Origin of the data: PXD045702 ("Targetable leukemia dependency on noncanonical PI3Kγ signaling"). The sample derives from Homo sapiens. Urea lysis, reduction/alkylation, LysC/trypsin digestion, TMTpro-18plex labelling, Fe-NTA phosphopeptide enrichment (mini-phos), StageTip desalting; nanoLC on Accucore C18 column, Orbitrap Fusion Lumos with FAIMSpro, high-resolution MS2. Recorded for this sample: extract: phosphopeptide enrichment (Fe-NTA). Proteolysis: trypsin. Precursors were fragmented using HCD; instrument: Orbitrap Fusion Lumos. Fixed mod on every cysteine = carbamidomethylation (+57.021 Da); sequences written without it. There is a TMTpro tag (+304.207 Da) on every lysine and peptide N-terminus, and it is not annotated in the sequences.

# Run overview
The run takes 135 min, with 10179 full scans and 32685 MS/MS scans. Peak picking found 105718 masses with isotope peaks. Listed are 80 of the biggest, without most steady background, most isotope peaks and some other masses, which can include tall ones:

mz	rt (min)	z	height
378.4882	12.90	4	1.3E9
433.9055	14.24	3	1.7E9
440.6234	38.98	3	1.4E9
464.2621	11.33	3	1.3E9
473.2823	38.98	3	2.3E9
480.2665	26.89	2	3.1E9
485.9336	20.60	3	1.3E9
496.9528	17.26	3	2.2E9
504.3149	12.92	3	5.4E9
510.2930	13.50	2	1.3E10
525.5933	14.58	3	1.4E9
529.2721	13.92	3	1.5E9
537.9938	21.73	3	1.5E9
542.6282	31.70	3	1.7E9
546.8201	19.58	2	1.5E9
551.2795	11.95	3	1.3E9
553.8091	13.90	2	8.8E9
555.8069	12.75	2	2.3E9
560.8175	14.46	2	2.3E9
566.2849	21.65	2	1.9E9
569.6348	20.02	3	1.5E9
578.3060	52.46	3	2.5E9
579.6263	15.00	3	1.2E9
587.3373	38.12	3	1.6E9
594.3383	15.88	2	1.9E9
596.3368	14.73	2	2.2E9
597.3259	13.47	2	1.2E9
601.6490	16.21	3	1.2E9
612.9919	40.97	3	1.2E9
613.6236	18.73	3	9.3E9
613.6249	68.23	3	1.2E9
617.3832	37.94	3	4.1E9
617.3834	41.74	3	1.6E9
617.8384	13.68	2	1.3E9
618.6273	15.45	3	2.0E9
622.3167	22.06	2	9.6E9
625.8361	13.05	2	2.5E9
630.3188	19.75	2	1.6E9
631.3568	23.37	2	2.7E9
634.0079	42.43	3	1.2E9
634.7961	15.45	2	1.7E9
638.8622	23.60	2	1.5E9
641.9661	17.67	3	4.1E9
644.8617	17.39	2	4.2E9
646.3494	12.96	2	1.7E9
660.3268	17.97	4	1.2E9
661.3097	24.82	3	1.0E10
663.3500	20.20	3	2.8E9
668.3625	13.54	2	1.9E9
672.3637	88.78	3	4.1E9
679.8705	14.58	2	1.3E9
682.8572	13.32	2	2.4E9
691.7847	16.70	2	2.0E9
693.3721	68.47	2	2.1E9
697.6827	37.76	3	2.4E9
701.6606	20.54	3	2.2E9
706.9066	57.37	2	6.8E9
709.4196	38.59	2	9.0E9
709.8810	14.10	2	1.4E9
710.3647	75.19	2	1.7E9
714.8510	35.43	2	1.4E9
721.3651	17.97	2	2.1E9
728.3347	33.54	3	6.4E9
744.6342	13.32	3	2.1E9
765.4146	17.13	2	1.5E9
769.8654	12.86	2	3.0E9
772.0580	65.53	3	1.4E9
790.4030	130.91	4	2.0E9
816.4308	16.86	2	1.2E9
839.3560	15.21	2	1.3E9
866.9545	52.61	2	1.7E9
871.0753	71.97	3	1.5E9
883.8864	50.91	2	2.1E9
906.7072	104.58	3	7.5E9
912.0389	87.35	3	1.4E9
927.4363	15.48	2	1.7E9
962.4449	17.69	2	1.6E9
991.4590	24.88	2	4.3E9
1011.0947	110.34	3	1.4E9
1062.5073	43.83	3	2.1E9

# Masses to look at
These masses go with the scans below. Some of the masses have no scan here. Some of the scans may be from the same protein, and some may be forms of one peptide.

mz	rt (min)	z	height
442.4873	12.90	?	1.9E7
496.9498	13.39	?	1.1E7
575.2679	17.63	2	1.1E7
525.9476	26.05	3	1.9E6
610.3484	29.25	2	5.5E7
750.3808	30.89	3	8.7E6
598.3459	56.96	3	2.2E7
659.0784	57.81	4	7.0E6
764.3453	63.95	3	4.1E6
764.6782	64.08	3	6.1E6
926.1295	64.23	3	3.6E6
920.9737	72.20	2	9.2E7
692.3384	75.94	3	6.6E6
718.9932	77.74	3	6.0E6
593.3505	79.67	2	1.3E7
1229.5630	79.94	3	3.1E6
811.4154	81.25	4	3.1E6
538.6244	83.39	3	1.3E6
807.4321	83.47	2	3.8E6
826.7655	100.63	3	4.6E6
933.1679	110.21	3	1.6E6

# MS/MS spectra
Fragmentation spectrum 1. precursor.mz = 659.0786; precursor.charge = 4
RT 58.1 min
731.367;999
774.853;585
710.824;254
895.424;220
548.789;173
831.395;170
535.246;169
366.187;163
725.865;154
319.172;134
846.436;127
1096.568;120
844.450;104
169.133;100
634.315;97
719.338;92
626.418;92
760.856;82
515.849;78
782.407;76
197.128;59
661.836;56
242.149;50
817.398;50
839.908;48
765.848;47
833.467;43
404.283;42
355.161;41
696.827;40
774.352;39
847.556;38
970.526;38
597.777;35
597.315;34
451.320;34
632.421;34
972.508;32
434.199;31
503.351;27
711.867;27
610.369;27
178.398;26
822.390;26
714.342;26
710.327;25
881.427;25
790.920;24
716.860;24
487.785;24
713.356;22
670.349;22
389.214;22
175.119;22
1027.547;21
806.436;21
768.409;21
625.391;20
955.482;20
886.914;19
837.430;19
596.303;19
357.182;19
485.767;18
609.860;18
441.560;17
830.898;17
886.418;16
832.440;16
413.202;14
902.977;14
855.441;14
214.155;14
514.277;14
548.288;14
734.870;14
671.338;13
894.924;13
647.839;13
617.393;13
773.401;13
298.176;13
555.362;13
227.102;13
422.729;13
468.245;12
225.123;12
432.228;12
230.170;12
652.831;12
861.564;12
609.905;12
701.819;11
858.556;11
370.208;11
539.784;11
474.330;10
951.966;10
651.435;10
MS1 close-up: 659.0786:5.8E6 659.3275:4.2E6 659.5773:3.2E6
Interpreted peaks: 175.119 [y1], 319.172 [y3], 434.199 [y4], 535.246 [y5], 634.315 [y6], 731.367 [y7], 366.187 [y7 2+], 844.450 [y8], 422.729 [y8 2+], 972.508 [y9], 404.283 [b1], 503.351 [b2], 617.393 [b3], 833.467 [b5], 970.526 [b6], 485.767 [b6 2+], 1027.547 [b7], 514.277 [b7 2+], 597.777 [b8 2+], 710.824 [b10 2+], 774.853 [b11 2+], 831.395 [b12 2+], 895.424 [b13 2+], 951.966 [b14 2+], 713.356 [y7-H2O], 714.342 [y7-NH3], 357.182 [y7-H2O 2+], 955.482 [y9-NH3], 711.867 [y13-NH3 2+], 1096.568 [b8-H3PO4], 548.789 [b8-H3PO4 2+], 597.315 [b9-H3PO4 2+], 661.836 [b10-H3PO4 2+], 701.819 [b10-H2O 2+], 725.865 [b11-H3PO4 2+], 765.848 [b11-H2O 2+], 782.407 [b12-H3PO4 2+], 822.390 [b12-H2O 2+], 846.436 [b13-H3PO4 2+], 886.418 [b13-H2O 2+], 886.914 [b13-NH3 2+], 902.977 [b14-H3PO4 2+], 169.133 [internal PV-CO], 197.128 [internal PV], 214.155 [internal QL-CO], 227.102 [internal PE], 242.149 [internal QL], 298.176 [internal PVT], 355.161 [internal PEQ], 370.208 [internal QLQ], 413.202 [internal PVTD], 468.245 [internal PEQL], 596.303 [internal PEQLQ]
Sequence: VVNTDHGS(ph)PEQLQIPVTDSGR - almost certain, 99%
From: Splicing regulator SDE2 (SDE2, Q6IQ49)

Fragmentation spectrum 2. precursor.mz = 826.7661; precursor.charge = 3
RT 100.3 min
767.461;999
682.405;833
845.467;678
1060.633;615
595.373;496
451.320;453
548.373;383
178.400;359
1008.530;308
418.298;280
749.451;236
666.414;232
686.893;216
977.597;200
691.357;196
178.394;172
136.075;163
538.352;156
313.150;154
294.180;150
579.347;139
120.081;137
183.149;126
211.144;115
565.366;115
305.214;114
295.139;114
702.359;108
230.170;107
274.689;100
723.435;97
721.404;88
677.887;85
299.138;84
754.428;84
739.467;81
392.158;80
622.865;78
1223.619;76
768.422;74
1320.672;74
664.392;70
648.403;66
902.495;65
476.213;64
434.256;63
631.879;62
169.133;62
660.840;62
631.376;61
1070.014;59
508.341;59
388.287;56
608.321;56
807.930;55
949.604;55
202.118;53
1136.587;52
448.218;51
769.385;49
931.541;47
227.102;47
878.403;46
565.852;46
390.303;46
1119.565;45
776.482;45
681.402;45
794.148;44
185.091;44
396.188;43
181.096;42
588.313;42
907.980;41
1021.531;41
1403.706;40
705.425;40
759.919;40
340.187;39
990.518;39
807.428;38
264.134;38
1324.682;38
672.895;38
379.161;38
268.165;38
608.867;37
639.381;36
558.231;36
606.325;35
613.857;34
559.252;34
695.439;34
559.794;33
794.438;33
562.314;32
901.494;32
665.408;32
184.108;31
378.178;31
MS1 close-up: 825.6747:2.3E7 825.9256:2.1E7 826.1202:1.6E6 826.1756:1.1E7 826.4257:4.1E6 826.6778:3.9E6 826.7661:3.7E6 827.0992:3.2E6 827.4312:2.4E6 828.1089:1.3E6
Interpreted peaks: 451.320 [y1], 538.352 [y2], 595.373 [y3], 682.405 [y4], 845.467 [y5], 1008.530 [y6], 1136.587 [y7], 1223.619 [y8], 1320.672 [y9], 660.840 [y9 2+], 418.298 [b1], 565.366 [b2], 666.414 [b3], 767.461 [b4], 977.597 [b6], 664.392 [y4-H2O], 990.518 [y6-H2O], 1119.565 [y7-NH3], 559.794 [y7-H2O 2+], 1403.706 [y10-H3PO4], 702.359 [y10-H3PO4 2+], 807.428 [y12-H3PO4 2+], 648.403 [b3-H2O], 749.451 [b4-H2O], 1060.633 [b7-H3PO4], 1324.682 [b9-H2O], 390.303 [a1], 739.467 [a4], 949.604 [a6], 183.149 [internal PL-CO], 185.091 [internal PS], 211.144 [internal PL], 295.139 [internal PSQ-H2O], 313.150 [internal PSQ], 379.161 [internal SQY], 392.158 [internal PLT(ph)], 476.213 [internal PSQY], 120.081 [imm. F], 136.075 [imm. Y], 305.214 [whole tag], 807.930 [y12-H3PO4 2+ isotope]
Sequence: IFTTPLT(ph)PSQYYSGSK - almost certain, 99%
From: Centromere protein F (CENPF, P49454)

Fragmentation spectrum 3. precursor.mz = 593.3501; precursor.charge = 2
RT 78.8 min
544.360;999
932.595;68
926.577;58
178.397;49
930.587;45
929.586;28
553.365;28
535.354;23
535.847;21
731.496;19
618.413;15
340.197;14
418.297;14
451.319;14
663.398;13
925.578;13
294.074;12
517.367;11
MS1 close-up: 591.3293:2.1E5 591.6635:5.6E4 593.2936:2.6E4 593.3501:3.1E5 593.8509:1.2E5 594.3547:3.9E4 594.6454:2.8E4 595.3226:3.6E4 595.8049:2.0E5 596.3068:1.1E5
Interpreted peaks: 418.297 [b1], 517.367 [b2], 618.413 [b3], 731.496 [b4], 544.360 [parent-H3PO4 2+]
Sequence: LVTLLS(ph)R - highly likely, 85%; alternatively LVTLIS(ph)R - less likely, 5%
Leucine and isoleucine cannot be told apart here.
From: Docking protein 3 (DOK3, Q7L591) (or a close relative)

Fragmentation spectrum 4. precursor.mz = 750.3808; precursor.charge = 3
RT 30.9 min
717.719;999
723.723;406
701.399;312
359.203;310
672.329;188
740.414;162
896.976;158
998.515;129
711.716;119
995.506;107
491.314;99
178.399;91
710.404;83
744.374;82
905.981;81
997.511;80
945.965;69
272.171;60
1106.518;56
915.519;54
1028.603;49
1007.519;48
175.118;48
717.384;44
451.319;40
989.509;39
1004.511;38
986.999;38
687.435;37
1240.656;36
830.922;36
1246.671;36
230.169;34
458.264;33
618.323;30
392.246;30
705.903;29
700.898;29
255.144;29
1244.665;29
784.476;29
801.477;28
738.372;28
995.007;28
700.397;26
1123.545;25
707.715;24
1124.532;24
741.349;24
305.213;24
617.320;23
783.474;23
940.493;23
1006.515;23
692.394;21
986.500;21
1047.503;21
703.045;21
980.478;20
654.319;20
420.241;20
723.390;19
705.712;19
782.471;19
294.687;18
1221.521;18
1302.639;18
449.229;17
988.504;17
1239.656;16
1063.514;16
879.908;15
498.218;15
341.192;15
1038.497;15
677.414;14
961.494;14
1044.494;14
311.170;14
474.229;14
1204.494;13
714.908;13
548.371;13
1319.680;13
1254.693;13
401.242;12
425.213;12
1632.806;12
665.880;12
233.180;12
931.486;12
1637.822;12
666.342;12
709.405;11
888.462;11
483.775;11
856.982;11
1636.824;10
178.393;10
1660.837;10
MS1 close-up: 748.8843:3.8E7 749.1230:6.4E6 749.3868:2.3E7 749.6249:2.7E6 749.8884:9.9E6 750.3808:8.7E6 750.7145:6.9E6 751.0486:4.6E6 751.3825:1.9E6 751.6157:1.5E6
Interpreted peaks: 175.118 [y1], 272.171 [y2], 359.203 [y3], 474.229 [y4], 672.329 [y6], 498.218 [y8 2+], 1221.521 [y10], 879.908 [y15 2+], 392.246 [b1], 491.314 [b2], 687.435 [b4], 801.477 [b5], 915.519 [b6], 1028.603 [b7], 1254.693 [b9], 705.903 [b10 2+], 945.965 [b14 2+], 255.144 [y2-NH3], 341.192 [y3-H2O], 654.319 [y6-H2O], 741.349 [y7-H3PO4], 449.229 [y8-H3PO4 2+], 1123.545 [y10-H3PO4], 1204.494 [y10-NH3], 1660.837 [y15-H3PO4], 830.922 [y15-H3PO4 2+], 740.414 [b11-H3PO4 2+], 896.976 [b14-H3PO4 2+], 940.493 [b15-H3PO4 2+], 980.478 [b15-H2O 2+], 717.719 [parent-H3PO4 3+], 744.374 [parent-H2O 3+], 311.170 [internal PVN], 425.213 [internal PVNN], 305.213 [whole tag]
Sequence: SVPVNNLPERS(ph)PTDSPR - almost certain, 99%
From: Centromere protein F (CENPF, P49454)

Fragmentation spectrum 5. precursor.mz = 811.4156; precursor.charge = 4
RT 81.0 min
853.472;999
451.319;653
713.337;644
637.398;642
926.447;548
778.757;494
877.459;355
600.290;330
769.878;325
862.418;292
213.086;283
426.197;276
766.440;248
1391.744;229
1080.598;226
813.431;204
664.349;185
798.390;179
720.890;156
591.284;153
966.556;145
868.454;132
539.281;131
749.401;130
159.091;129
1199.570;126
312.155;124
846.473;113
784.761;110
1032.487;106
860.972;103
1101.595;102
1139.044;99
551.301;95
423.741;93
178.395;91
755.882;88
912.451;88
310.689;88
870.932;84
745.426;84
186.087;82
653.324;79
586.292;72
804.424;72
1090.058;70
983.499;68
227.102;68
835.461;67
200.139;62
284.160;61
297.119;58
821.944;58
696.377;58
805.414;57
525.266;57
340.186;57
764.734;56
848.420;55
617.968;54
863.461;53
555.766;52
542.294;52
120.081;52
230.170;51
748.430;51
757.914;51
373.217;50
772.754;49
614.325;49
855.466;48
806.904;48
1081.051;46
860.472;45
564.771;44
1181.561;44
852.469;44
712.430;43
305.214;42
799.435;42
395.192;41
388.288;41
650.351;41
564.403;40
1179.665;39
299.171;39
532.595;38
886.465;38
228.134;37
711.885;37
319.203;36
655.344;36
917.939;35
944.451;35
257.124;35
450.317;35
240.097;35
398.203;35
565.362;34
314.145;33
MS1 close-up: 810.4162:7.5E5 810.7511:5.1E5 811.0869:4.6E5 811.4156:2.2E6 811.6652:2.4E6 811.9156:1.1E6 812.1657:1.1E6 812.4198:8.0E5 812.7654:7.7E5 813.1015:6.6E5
Interpreted peaks: 451.319 [y1], 637.398 [y2], 319.203 [y2 2+], 766.440 [y3], 853.472 [y4], 966.556 [y5], 1080.598 [y6], 1179.665 [y7], 1391.744 [y9], 696.377 [y9 2+], 944.451 [b5], 564.771 [b7 2+], 1199.570 [b8], 600.290 [b8 2+], 713.337 [b10 2+], 769.878 [b11 2+], 798.390 [b12 2+], 862.418 [b13 2+], 926.447 [b14 2+], 1032.487 [b16 2+], 1139.044 [b18 2+], 310.689 [y2-NH3 2+], 748.430 [y3-H2O], 835.461 [y4-H2O], 745.426 [b4-H3PO4], 373.217 [b4-H3PO4 2+], 846.473 [b5-H3PO4], 423.741 [b5-H3PO4 2+], 555.766 [b7-H2O 2+], 1101.595 [b8-H3PO4], 1181.561 [b8-H2O], 551.301 [b8-H3PO4 2+], 591.284 [b8-H2O 2+], 664.349 [b10-H3PO4 2+], 720.890 [b11-H3PO4 2+], 813.431 [b13-H3PO4 2+], 877.459 [b14-H3PO4 2+], 917.939 [b14-NH3 2+], 983.499 [b16-H3PO4 2+], 1090.058 [b18-H3PO4 2+], 806.904 [parent-H2O 4+], 186.087 [internal GQ], 200.139 [internal NI-CO], 213.086 [internal PD], 227.102 [internal PE], 228.134 [internal NI], 257.124 [internal QQ], 299.171 [internal LGQ], 312.155 [internal PDV], 314.145 [internal GQQ], 340.186 [internal PEL], 426.197 [internal PDVN], 525.266 [internal PELGQ], 539.281 [internal PDVNI], 653.324 [internal PELGQQ], 159.091 [imm. W], 305.214 [whole tag]
Sequence: RQSS(ph)TPSAPELGQQPDVNISEWK - about even, 60%; alternatively RQS(ph)STPSAPELGQQPDVNISEWK - less likely, 30%; alternatively RQSST(ph)PSAPELGQQPDVNISEWK - less likely, 10%
The doubt is over which residue is modified.
From: Isoform 2 of Phosphorylase b kinase regulatory subunit beta (PHKB, Q93100-2) (or a close relative)

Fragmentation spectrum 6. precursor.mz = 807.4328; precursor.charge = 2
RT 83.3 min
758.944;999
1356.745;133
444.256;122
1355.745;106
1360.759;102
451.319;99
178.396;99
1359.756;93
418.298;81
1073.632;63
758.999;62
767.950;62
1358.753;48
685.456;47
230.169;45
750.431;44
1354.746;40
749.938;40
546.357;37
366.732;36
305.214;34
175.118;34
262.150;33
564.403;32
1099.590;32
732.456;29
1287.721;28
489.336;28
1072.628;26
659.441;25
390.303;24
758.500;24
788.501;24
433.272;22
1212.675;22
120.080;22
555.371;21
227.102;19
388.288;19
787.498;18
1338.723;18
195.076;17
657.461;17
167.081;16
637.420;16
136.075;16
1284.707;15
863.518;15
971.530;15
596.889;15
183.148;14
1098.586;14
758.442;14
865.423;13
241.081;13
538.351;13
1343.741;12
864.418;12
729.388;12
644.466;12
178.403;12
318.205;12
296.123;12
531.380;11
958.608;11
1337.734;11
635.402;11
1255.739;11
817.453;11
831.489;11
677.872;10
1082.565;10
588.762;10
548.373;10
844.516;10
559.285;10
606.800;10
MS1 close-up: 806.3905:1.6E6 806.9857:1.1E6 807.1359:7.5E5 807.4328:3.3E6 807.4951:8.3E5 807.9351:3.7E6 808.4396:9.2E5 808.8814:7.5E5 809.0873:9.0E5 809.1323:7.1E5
Interpreted peaks: 175.118 [y1], 262.150 [y2], 418.298 [b1], 546.357 [b2], 659.441 [b3], 787.498 [b4], 844.516 [b5], 1072.628 [b7], 444.256 [y4-H3PO4], 559.285 [y5-H3PO4], 729.388 [y7-H3PO4], 1098.586 [y10-H3PO4], 390.303 [a1], 758.442 [parent-H3PO4 2+], 305.214 [whole tag]
Sequence: LQLQGLDLS(ph)SR - highly likely, 85%; alternatively anything else - less likely, 15%
From: Centromere protein F (CENPF, P49454)

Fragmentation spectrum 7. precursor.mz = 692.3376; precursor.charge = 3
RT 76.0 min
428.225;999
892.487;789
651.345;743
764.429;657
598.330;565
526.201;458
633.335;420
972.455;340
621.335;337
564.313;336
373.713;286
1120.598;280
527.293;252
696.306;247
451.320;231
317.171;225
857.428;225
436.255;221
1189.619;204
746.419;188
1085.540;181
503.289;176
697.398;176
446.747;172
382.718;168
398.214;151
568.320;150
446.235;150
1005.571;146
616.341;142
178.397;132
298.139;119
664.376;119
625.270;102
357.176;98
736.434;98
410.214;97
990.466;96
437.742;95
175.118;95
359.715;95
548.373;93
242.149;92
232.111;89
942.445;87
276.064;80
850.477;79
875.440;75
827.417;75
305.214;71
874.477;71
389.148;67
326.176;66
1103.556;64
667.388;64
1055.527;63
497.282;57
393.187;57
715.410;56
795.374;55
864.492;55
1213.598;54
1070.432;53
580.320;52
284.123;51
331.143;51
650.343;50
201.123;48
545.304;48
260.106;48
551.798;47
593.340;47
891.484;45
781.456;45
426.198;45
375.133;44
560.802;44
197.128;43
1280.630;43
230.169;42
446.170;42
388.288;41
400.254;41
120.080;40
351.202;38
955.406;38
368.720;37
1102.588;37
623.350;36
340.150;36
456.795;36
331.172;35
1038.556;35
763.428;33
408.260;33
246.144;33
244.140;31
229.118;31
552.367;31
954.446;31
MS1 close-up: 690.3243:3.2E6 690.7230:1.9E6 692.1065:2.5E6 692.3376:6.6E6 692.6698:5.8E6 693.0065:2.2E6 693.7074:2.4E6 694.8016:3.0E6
Interpreted peaks: 175.118 [y1], 526.201 [y4], 625.270 [y5], 696.306 [y6], 795.374 [y7], 955.406 [y8], 1070.432 [y9], 436.255 [b1], 564.313 [b2], 651.345 [b3], 764.429 [b4], 892.487 [b5], 1005.571 [b6], 1120.598 [b7], 1280.630 [b8], 244.140 [y2-H3PO4], 331.172 [y3-H3PO4], 428.225 [y4-H3PO4], 527.293 [y5-H3PO4], 598.330 [y6-H3PO4], 697.398 [y7-H3PO4], 857.428 [y8-H3PO4], 972.455 [y9-H3PO4], 1085.540 [y10-H3PO4], 1213.598 [y11-H3PO4], 633.335 [b3-H2O], 746.419 [b4-H2O], 874.477 [b5-H2O], 1102.588 [b7-H2O], 408.260 [a1], 623.350 [a3], 736.434 [a4], 864.492 [a5], 197.128 [internal VP], 201.123 [internal SL], 229.118 [internal LD], 232.111 [internal CV-CO], 242.149 [internal LQ], 260.106 [internal CV], 276.064 [internal DC], 331.143 [internal CVA], 357.176 [internal QLD], 375.133 [internal DCV], 389.148 [internal LDC], 446.170 [internal DCVA], 305.214 [whole tag]
Sequence: MQSLQLDCVAVPSS(ph)R - highly likely, 85%; alternatively MQSLQLDCVAVPS(ph)SR - less likely, 15%
The doubt is over which residue is modified.
From: Receptor-interacting serine/threonine-protein kinase 1 (RIPK1, Q13546)

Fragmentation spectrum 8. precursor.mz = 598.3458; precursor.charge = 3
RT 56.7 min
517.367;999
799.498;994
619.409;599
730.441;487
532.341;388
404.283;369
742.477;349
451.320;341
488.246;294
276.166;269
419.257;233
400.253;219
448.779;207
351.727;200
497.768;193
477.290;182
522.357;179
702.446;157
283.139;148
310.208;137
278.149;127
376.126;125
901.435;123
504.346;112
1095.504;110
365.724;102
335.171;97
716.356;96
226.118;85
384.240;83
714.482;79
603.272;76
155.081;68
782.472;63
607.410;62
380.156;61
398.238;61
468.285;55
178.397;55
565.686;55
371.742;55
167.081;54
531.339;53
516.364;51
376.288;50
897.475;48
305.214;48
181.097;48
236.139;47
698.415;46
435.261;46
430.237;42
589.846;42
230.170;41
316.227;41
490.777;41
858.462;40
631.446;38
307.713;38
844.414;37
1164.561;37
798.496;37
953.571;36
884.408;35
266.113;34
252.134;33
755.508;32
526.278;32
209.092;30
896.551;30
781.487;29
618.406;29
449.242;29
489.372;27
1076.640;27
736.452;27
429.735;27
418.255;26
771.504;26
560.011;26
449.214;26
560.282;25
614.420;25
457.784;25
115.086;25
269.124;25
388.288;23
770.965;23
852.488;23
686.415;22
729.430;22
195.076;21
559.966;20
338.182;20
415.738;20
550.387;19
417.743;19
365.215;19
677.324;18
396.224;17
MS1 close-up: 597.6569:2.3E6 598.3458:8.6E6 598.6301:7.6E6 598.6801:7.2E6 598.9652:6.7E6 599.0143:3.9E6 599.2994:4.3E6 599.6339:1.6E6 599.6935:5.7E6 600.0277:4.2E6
Interpreted peaks: 451.320 [y1], 522.357 [y2], 619.409 [y3], 310.208 [y3 2+], 897.475 [y5], 449.242 [y5 2+], 497.768 [y6 2+], 526.278 [y7 2+], 404.283 [b1], 517.367 [b2], 614.420 [b3], 742.477 [b4], 799.498 [b5], 896.551 [b6], 504.346 [y2-H2O], 702.446 [y4-H3PO4], 351.727 [y4-H3PO4 2+], 400.253 [y5-H3PO4 2+], 448.779 [y6-H3PO4 2+], 953.571 [y7-H3PO4], 477.290 [y7-H3PO4 2+], 589.846 [y9-H3PO4 2+], 781.487 [b5-H2O], 782.472 [b5-NH3], 1076.640 [b8-H3PO4], 376.288 [a1], 489.372 [a2], 714.482 [a4], 771.504 [a5], 565.686 [parent-H3PO4 3+], 155.081 [internal GP], 226.118 [internal PQ], 252.134 [internal GPP], 283.139 [internal PQG], 376.126 [internal PPT(ph)], 396.224 [internal LPQG], 305.214 [whole tag]
Sequence: VLPQGPPT(ph)PAK - almost certain, 99%
From: Codanin-1 (CDAN1, Q8IWY9)

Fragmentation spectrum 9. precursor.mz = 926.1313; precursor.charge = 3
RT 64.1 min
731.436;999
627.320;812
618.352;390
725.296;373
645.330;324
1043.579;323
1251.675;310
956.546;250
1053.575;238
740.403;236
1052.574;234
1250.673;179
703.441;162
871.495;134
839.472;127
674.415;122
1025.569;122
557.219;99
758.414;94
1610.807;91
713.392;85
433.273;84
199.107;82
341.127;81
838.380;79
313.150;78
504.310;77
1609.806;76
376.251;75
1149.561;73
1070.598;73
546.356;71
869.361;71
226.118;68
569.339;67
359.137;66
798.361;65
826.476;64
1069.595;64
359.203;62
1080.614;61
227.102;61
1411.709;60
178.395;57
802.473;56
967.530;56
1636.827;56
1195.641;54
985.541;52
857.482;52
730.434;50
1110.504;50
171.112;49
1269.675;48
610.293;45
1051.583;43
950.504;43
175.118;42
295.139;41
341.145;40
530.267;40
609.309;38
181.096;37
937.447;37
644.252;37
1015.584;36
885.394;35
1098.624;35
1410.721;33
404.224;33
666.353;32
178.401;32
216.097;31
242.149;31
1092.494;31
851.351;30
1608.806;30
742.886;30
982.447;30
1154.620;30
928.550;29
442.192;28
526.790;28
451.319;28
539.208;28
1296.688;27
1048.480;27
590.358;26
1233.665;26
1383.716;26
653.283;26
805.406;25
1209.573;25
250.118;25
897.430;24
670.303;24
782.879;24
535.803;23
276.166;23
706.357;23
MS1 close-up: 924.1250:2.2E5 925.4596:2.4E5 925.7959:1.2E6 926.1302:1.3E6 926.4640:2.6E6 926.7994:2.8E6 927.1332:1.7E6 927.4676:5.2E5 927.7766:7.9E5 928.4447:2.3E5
Interpreted peaks: 175.118 [y1], 359.203 [y3], 569.339 [y5], 713.392 [y7], 826.476 [y8], 1052.574 [y10], 526.790 [y10 2+], 1250.673 [y12], 1608.806 [y15], 433.273 [b1], 546.356 [b2], 674.415 [b3], 802.473 [b4], 276.166 [y5-H2O 2+], 871.495 [b5-H3PO4], 1069.595 [b7-H3PO4], 1149.561 [b7-H2O], 1053.575 [y10 isotope], 1070.598 [b7-H3PO4 isotope], 1251.675 [y12 isotope], 1609.806 [y15 isotope], 1610.807 [y15 2nd isotope]
Sequence: QLQQS(ph)PTPTCPTPELGSPLPSR at M+1 - highly likely, 95%
From: Codanin-1 (CDAN1, Q8IWY9)

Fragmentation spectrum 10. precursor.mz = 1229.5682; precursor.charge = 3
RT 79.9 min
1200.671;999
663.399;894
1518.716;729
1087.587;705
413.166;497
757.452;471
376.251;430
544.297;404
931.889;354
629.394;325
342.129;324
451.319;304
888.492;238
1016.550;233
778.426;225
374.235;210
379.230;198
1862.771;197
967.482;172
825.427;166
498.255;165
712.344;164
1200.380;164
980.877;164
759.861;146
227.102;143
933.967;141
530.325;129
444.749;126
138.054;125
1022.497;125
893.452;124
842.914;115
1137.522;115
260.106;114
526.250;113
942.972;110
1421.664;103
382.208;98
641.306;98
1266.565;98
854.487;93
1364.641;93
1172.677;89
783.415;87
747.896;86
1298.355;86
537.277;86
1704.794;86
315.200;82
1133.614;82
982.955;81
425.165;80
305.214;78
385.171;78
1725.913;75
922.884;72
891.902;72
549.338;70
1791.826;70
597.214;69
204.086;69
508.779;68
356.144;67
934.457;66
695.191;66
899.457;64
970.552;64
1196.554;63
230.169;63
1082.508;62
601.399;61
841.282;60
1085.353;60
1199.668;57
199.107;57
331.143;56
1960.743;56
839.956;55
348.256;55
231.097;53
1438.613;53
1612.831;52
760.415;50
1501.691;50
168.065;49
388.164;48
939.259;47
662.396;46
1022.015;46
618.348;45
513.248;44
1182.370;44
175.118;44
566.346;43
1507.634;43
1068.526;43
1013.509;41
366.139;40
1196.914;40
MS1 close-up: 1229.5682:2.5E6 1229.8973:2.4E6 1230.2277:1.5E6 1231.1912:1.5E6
Interpreted peaks: 175.118 [y1], 537.277 [y4], 967.482 [y8], 1082.508 [y9], 1196.554 [y10], 1364.641 [y12], 1421.664 [y13], 1518.716 [y14], 759.861 [y14 2+], 1704.794 [y15], 1791.826 [y16], 1068.526 [b7], 891.902 [b13 2+], 1501.691 [y14-NH3], 760.415 [b5-H3PO4], 970.552 [b7-H3PO4], 1133.614 [b8-H3PO4], 842.914 [b13-H3PO4 2+], 899.457 [b14-H3PO4 2+], 942.972 [b15-H3PO4 2+], 982.955 [b15-H2O 2+], 1196.914 [parent-H3PO4 3+], 305.214 [whole tag]
Sequence: S(ph)PTTSPIYHNGQDLSWPGPANDSTLEAQYR - more likely than not, 70%; alternatively SPTTS(ph)PIYHNGQDLSWPGPANDSTLEAQYR - less likely, 15%; alternatively anything else - less likely, 15%
The doubt is over which residue is modified.
From: Docking protein 3 (DOK3, Q7L591)

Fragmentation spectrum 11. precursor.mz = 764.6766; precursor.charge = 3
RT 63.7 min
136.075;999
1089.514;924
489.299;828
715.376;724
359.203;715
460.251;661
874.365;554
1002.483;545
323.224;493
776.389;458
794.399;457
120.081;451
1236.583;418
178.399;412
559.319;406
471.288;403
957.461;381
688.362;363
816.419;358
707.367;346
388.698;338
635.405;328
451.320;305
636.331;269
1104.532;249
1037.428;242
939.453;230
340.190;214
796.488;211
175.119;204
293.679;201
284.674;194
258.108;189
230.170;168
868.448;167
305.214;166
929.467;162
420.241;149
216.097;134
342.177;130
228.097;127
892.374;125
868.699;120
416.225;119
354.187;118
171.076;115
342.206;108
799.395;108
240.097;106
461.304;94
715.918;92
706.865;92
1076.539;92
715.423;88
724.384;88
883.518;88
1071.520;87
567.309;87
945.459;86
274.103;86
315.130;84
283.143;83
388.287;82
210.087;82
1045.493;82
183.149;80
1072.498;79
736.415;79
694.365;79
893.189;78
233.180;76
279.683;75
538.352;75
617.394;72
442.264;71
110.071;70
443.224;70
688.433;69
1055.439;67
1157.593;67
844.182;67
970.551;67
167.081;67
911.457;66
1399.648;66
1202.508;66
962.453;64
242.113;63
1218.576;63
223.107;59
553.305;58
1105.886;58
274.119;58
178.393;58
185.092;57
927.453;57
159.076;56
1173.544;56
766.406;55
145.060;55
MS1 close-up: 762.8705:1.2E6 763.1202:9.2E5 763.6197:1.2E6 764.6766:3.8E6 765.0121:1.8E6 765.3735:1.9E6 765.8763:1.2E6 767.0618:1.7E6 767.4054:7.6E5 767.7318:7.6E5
Interpreted peaks: 175.119 [y1], 359.203 [y3], 460.251 [y4], 559.319 [y5], 688.362 [y6], 816.419 [y7], 945.459 [y8], 1002.483 [y9], 1089.514 [y10], 1236.583 [y11], 1399.648 [y12], 420.241 [b1], 567.309 [b2], 892.374 [b5], 1055.439 [b6], 1202.508 [b7], 342.177 [y3-NH3], 443.224 [y4-NH3], 799.395 [y7-NH3], 927.453 [y8-H2O], 1072.498 [y10-NH3], 1218.576 [y11-H2O], 636.331 [b3-H3PO4], 707.367 [b4-H3PO4], 794.399 [b5-H3PO4], 874.365 [b5-H2O], 957.461 [b6-H3PO4], 1037.428 [b6-H2O], 1104.532 [b7-H3PO4], 145.060 [internal SG], 159.076 [internal AS], 167.081 [internal PS-H2O], 185.092 [internal PS], 240.097 [internal EQ-H2O], 258.108 [internal EQ], 274.103 [internal SGE], 315.130 [internal GEQ], 120.081 [imm. F], 136.075 [imm. Y], 305.214 [whole tag]
Sequence: DFS(ph)ASYFSGEQEVTPSR at M+1 - almost certain, 99%
From: Centromere protein F (CENPF, P49454)

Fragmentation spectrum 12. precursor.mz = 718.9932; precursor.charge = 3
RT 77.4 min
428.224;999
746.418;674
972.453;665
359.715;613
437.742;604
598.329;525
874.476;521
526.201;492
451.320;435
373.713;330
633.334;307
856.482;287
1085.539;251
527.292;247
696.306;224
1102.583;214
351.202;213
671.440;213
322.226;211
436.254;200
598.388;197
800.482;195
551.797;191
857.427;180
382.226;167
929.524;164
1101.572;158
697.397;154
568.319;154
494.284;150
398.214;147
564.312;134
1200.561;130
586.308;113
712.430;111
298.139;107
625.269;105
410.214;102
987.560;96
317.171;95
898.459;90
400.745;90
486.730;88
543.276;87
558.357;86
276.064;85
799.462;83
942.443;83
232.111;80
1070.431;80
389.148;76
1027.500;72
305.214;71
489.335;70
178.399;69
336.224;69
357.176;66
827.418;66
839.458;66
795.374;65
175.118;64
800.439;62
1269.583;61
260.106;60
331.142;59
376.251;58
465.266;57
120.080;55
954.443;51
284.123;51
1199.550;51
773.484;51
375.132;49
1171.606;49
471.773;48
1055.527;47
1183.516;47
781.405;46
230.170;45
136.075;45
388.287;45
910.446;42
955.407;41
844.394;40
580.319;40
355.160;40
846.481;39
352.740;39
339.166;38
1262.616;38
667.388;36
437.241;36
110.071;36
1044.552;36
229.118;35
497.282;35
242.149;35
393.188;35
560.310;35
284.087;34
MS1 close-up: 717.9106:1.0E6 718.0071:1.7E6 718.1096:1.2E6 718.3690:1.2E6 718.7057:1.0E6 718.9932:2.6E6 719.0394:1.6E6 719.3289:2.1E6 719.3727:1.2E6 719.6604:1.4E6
Relative to scan 7, this peptide measures about 79.97 Da heavier. The peaks in common include scan 7's b2, y1, y4, y5, y6, y7, y8 and y9. Shifted by that mass: that scan's b4 to 844.394, b5 to 972.453, b6 to 1085.539, b7 to 1200.561.
Interpreted peaks: 175.118 [y1], 526.201 [y4], 625.269 [y5], 696.306 [y6], 795.374 [y7], 955.407 [y8], 1070.431 [y9], 1183.516 [y10], 436.254 [b1], 564.312 [b2], 844.394 [b4], 972.453 [b5], 1085.539 [b6], 1200.561 [b7], 428.224 [y4-H3PO4], 527.292 [y5-H3PO4], 598.329 [y6-H3PO4], 697.397 [y7-H3PO4], 857.427 [y8-H3PO4], 486.730 [y9-H3PO4 2+], 543.276 [y10-H3PO4 2+], 633.334 [b3-H3PO4], 746.418 [b4-H3PO4], 874.476 [b5-H3PO4], 954.443 [b5-H2O], 987.560 [b6-H3PO4], 1102.583 [b7-H3PO4], 1262.616 [b8-H3PO4], 229.118 [internal LD], 232.111 [internal CV-CO], 242.149 [internal LQ], 260.106 [internal CV], 276.064 [internal DC], 331.142 [internal CVA], 357.176 [internal QLD], 375.132 [internal DCV], 389.148 [internal LDC], 305.214 [whole tag]
Sequence: MQS(ph)LQLDCVAVPSS(ph)R - more likely than not, 65%; alternatively MQS(ph)LQLDCVAVPS(ph)SR - less likely, 30%
The doubt is over which residue is modified.
From: Receptor-interacting serine/threonine-protein kinase 1 (RIPK1, Q13546)

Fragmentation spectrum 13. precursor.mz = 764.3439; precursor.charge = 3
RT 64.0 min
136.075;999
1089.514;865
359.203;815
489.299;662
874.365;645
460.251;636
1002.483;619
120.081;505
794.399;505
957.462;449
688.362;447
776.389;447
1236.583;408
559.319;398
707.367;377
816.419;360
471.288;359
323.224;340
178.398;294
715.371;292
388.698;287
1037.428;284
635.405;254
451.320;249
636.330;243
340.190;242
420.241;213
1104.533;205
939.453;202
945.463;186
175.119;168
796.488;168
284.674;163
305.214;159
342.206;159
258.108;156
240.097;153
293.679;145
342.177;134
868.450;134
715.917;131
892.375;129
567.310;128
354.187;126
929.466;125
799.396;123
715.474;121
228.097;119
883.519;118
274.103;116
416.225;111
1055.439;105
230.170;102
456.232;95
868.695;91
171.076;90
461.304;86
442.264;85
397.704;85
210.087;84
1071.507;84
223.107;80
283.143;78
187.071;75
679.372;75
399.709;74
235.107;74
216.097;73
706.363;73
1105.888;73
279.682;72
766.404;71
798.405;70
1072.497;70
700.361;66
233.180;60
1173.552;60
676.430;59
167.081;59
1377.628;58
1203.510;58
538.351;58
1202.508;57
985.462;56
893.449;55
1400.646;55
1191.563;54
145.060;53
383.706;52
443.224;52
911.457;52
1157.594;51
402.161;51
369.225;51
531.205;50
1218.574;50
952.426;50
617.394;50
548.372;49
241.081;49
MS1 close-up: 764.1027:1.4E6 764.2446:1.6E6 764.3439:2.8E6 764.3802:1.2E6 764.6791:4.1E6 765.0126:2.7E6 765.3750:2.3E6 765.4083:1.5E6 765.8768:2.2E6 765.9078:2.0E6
Interpreted peaks: 175.119 [y1], 359.203 [y3], 460.251 [y4], 559.319 [y5], 688.362 [y6], 816.419 [y7], 945.463 [y8], 1002.483 [y9], 1089.514 [y10], 1236.583 [y11], 420.241 [b1], 567.310 [b2], 892.375 [b5], 1055.439 [b6], 1202.508 [b7], 342.177 [y3-NH3], 443.224 [y4-NH3], 798.405 [y7-H2O], 799.396 [y7-NH3], 399.709 [y7-H2O 2+], 985.462 [y9-NH3], 1071.507 [y10-H2O], 1072.497 [y10-NH3], 1218.574 [y11-H2O], 636.330 [b3-H3PO4], 707.367 [b4-H3PO4], 794.399 [b5-H3PO4], 874.365 [b5-H2O], 957.462 [b6-H3PO4], 1037.428 [b6-H2O], 1104.533 [b7-H3PO4], 1191.563 [b8-H3PO4], 1377.628 [b10-H3PO4], 145.060 [internal SG], 187.071 [internal GE], 235.107 [internal FS], 240.097 [internal EQ-H2O], 258.108 [internal EQ], 274.103 [internal SGE], 402.161 [internal SGEQ], 120.081 [imm. F], 136.075 [imm. Y], 305.214 [whole tag], 1203.510 [b7 isotope]
Sequence: DFS(ph)ASYFSGEQEVTPSR - almost certain, 99%
From: Centromere protein F (CENPF, P49454)

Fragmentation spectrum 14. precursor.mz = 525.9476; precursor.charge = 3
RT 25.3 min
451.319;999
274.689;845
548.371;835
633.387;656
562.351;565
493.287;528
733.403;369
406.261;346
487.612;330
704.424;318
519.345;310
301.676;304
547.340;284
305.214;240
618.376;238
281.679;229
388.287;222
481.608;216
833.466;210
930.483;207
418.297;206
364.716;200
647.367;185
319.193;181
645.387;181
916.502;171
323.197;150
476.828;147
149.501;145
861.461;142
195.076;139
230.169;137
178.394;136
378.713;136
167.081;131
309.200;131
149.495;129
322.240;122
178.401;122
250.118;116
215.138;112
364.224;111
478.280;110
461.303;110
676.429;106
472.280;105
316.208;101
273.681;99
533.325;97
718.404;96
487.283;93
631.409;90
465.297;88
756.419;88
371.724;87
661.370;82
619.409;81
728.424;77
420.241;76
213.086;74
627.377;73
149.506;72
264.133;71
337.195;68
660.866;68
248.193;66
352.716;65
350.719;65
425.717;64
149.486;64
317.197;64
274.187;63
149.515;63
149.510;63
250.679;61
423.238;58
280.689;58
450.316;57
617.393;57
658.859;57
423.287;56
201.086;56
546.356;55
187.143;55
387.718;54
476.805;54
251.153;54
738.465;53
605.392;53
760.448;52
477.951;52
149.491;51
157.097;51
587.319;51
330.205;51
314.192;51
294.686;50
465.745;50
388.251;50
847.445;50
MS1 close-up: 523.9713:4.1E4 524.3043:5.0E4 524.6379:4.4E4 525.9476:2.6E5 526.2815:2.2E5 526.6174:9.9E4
Interpreted peaks: 451.319 [y1], 548.371 [y2], 274.689 [y2 2+], 418.297 [b1], 547.340 [b2], 618.376 [b3], 733.403 [b4], 861.461 [b5], 617.393 [y3-H3PO4], 309.200 [y3-H3PO4 2+], 930.483 [b6-H3PO4], 519.345 [a2], 833.466 [a5], 493.287 [parent-H3PO4 3+], 305.214 [whole tag]
Sequence: LEADQS(ph)PK - almost certain, 99%
From: Centromere protein F (CENPF, P49454)

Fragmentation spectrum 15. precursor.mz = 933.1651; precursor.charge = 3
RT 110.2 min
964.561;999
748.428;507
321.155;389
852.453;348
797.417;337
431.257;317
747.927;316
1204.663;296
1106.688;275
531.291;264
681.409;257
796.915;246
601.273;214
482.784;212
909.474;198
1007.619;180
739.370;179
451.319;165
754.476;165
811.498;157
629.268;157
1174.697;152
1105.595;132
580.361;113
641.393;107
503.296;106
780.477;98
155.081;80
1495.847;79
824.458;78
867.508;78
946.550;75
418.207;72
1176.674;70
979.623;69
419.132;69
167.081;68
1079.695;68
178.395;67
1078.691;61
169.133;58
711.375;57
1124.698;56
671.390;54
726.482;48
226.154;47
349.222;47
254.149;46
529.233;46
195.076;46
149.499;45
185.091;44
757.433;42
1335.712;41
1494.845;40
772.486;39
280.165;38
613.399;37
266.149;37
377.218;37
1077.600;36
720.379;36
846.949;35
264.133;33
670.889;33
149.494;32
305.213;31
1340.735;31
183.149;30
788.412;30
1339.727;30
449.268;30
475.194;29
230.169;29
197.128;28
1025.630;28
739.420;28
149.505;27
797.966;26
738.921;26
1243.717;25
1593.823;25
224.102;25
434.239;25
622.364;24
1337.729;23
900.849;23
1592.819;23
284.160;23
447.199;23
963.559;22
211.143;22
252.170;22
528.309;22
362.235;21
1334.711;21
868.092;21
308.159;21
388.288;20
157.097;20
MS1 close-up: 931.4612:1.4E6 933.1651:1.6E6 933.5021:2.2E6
Interpreted peaks: 451.319 [y1], 580.361 [y2], 681.409 [y3], 780.477 [y4], 867.508 [y5], 964.561 [y6], 482.784 [y6 2+], 1174.697 [y8], 1592.819 [y12], 796.915 [y12 2+], 362.235 [b1], 529.233 [b2], 739.370 [b4], 852.453 [b5], 909.474 [b6], 1105.595 [b8], 1204.663 [b9], 946.550 [y6-H2O], 1243.717 [y9-H3PO4], 622.364 [y9-H3PO4 2+], 670.889 [y10-H3PO4 2+], 1494.845 [y12-H3PO4], 747.927 [y12-H3PO4 2+], 1077.600 [y18-NH3 2+], 431.257 [b2-H3PO4], 528.309 [b3-H3PO4], 641.393 [b4-H3PO4], 754.476 [b5-H3PO4], 811.498 [b6-H3PO4], 1007.619 [b8-H3PO4], 1106.688 [b9-H3PO4], 1340.735 [b11-H2O], 711.375 [a4], 824.458 [a5], 1176.674 [a9], 155.081 [internal GP], 157.097 [internal PS-CO], 167.081 [internal PS-H2O], 169.133 [internal PV-CO], 183.149 [internal PL-CO], 185.091 [internal PS], 197.128 [internal PV], 211.143 [internal PL], 254.149 [internal GPV], 266.149 [internal PSV-H2O], 284.160 [internal PSV], 419.132 [internal PGPS(ph)], 475.194 [internal PS(ph)PI], 629.268 [internal PGPS(ph)PI], 305.213 [whole tag], 671.390 [y10-H3PO4 2+ isotope], 748.428 [y12-H3PO4 2+ isotope], 797.417 [y12 2+ isotope], 1495.847 [y12-H3PO4 isotope], 1593.823 [y12 isotope]
Sequence: GS(ph)PLLGPVVPGPS(ph)PIPSVTEK at M+1 - almost certain, 99%
From: Centromere protein F (CENPF, P49454)

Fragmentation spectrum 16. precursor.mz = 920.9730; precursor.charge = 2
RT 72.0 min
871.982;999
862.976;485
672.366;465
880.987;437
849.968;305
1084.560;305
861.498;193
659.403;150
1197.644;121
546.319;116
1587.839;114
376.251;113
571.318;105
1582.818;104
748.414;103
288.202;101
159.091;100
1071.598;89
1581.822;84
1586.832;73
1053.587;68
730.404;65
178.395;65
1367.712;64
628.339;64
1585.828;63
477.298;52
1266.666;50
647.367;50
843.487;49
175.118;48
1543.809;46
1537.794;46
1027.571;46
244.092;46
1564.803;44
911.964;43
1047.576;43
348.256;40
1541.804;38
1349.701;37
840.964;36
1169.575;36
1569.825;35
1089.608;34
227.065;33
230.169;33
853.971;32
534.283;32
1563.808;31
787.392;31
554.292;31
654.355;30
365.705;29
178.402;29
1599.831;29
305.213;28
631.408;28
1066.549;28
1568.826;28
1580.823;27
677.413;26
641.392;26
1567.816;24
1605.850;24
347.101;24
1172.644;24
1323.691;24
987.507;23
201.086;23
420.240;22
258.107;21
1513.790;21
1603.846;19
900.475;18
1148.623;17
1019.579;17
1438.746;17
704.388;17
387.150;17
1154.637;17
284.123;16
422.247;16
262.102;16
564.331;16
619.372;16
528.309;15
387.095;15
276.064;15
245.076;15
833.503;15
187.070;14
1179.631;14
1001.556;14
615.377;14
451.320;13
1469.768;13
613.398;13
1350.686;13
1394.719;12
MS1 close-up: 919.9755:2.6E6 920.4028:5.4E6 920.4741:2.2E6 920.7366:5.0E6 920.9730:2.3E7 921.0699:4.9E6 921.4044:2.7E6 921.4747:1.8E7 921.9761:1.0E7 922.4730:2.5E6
Interpreted peaks: 175.118 [y1], 288.202 [y2], 571.318 [y5], 672.366 [y6], 787.392 [y7], 900.475 [y8], 987.507 [y9], 1084.560 [y10], 1197.644 [y11], 376.251 [b1], 477.298 [b2], 1169.575 [b8], 554.292 [y5-NH3], 654.355 [y6-H2O], 1066.549 [y10-H2O], 1179.631 [y11-H2O], 1266.666 [y12-H3PO4], 1367.712 [y13-H3PO4], 546.319 [b3-H3PO4], 659.403 [b4-H3PO4], 843.487 [b6-H3PO4], 1071.598 [b8-H3PO4], 1172.644 [b9-H3PO4], 348.256 [a1], 871.982 [parent-H3PO4 2+], 911.964 [parent-H2O 2+], 187.070 [internal GE], 284.123 [internal PGE], 305.213 [whole tag]
Sequence: ATS(ph)LPSLDTPGELR - almost certain, 99%
From: Docking protein 3 (DOK3, Q7L591)

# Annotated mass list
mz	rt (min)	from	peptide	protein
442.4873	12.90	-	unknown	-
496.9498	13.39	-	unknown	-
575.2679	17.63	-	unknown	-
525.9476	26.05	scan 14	LEADQS(ph)PK	CENPF
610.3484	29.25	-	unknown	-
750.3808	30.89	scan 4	SVPVNNLPERS(ph)PTDSPR	CENPF
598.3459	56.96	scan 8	VLPQGPPT(ph)PAK	CDAN1
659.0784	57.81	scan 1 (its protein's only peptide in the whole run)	VVNTDHGS(ph)PEQLQIPVTDSGR	SDE2 (rests on one peptide)
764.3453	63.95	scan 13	DFS(ph)ASYFSGEQEVTPSR	CENPF
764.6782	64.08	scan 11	DFS(ph)ASYFSGEQEVTPSR at M+1	CENPF
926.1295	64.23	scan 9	QLQQS(ph)PTPTCPTPELGSPLPSR at M+1	CDAN1
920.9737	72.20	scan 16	ATS(ph)LPSLDTPGELR	DOK3
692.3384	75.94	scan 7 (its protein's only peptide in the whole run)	MQSLQLDCVAVPSS(ph)R (site uncertain)	RIPK1 (rests on one peptide)
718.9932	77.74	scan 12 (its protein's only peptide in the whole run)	MQS(ph)LQLDCVAVPSS(ph)R (site uncertain)	RIPK1 (rests on one peptide)
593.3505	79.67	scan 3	LVTLLS(ph)R	DOK3 (or a close relative)
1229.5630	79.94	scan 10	S(ph)PTTSPIYHNGQDLSWPGPANDSTLEAQYR (site uncertain)	DOK3
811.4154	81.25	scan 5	RQSS(ph)TPSAPELGQQPDVNISEWK (site uncertain)	PHKB (or a close relative)
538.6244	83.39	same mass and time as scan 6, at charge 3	LQLQGLDLS(ph)SR	CENPF
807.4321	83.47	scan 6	LQLQGLDLS(ph)SR	CENPF
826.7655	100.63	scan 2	IFTTPLT(ph)PSQYYSGSK	CENPF
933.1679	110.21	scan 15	GS(ph)PLLGPVVPGPS(ph)PIPSVTEK at M+1	CENPF

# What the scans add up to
- Scans 2, 4, 6, 11, 13, 14 and 15: 6 peptides of Centromere protein F (CENPF, P49454). These scans cover residues 148-163, 240-256, 816-823, 1643-1653, 2899-2919 and 3069-3085 of its 3114 residues.
- Scans 3, 10 and 16: 3 peptides of Docking protein 3 (DOK3, Q7L591). These scans cover residues 328-341, 425-454 and 478-484 of its 496 residues. 1 of the peptides could also come from a close relative.
- Scans 8 and 9: 2 peptides of Codanin-1 (CDAN1, Q8IWY9). These scans cover residues 64-74 and 261-282 of its 1227 residues.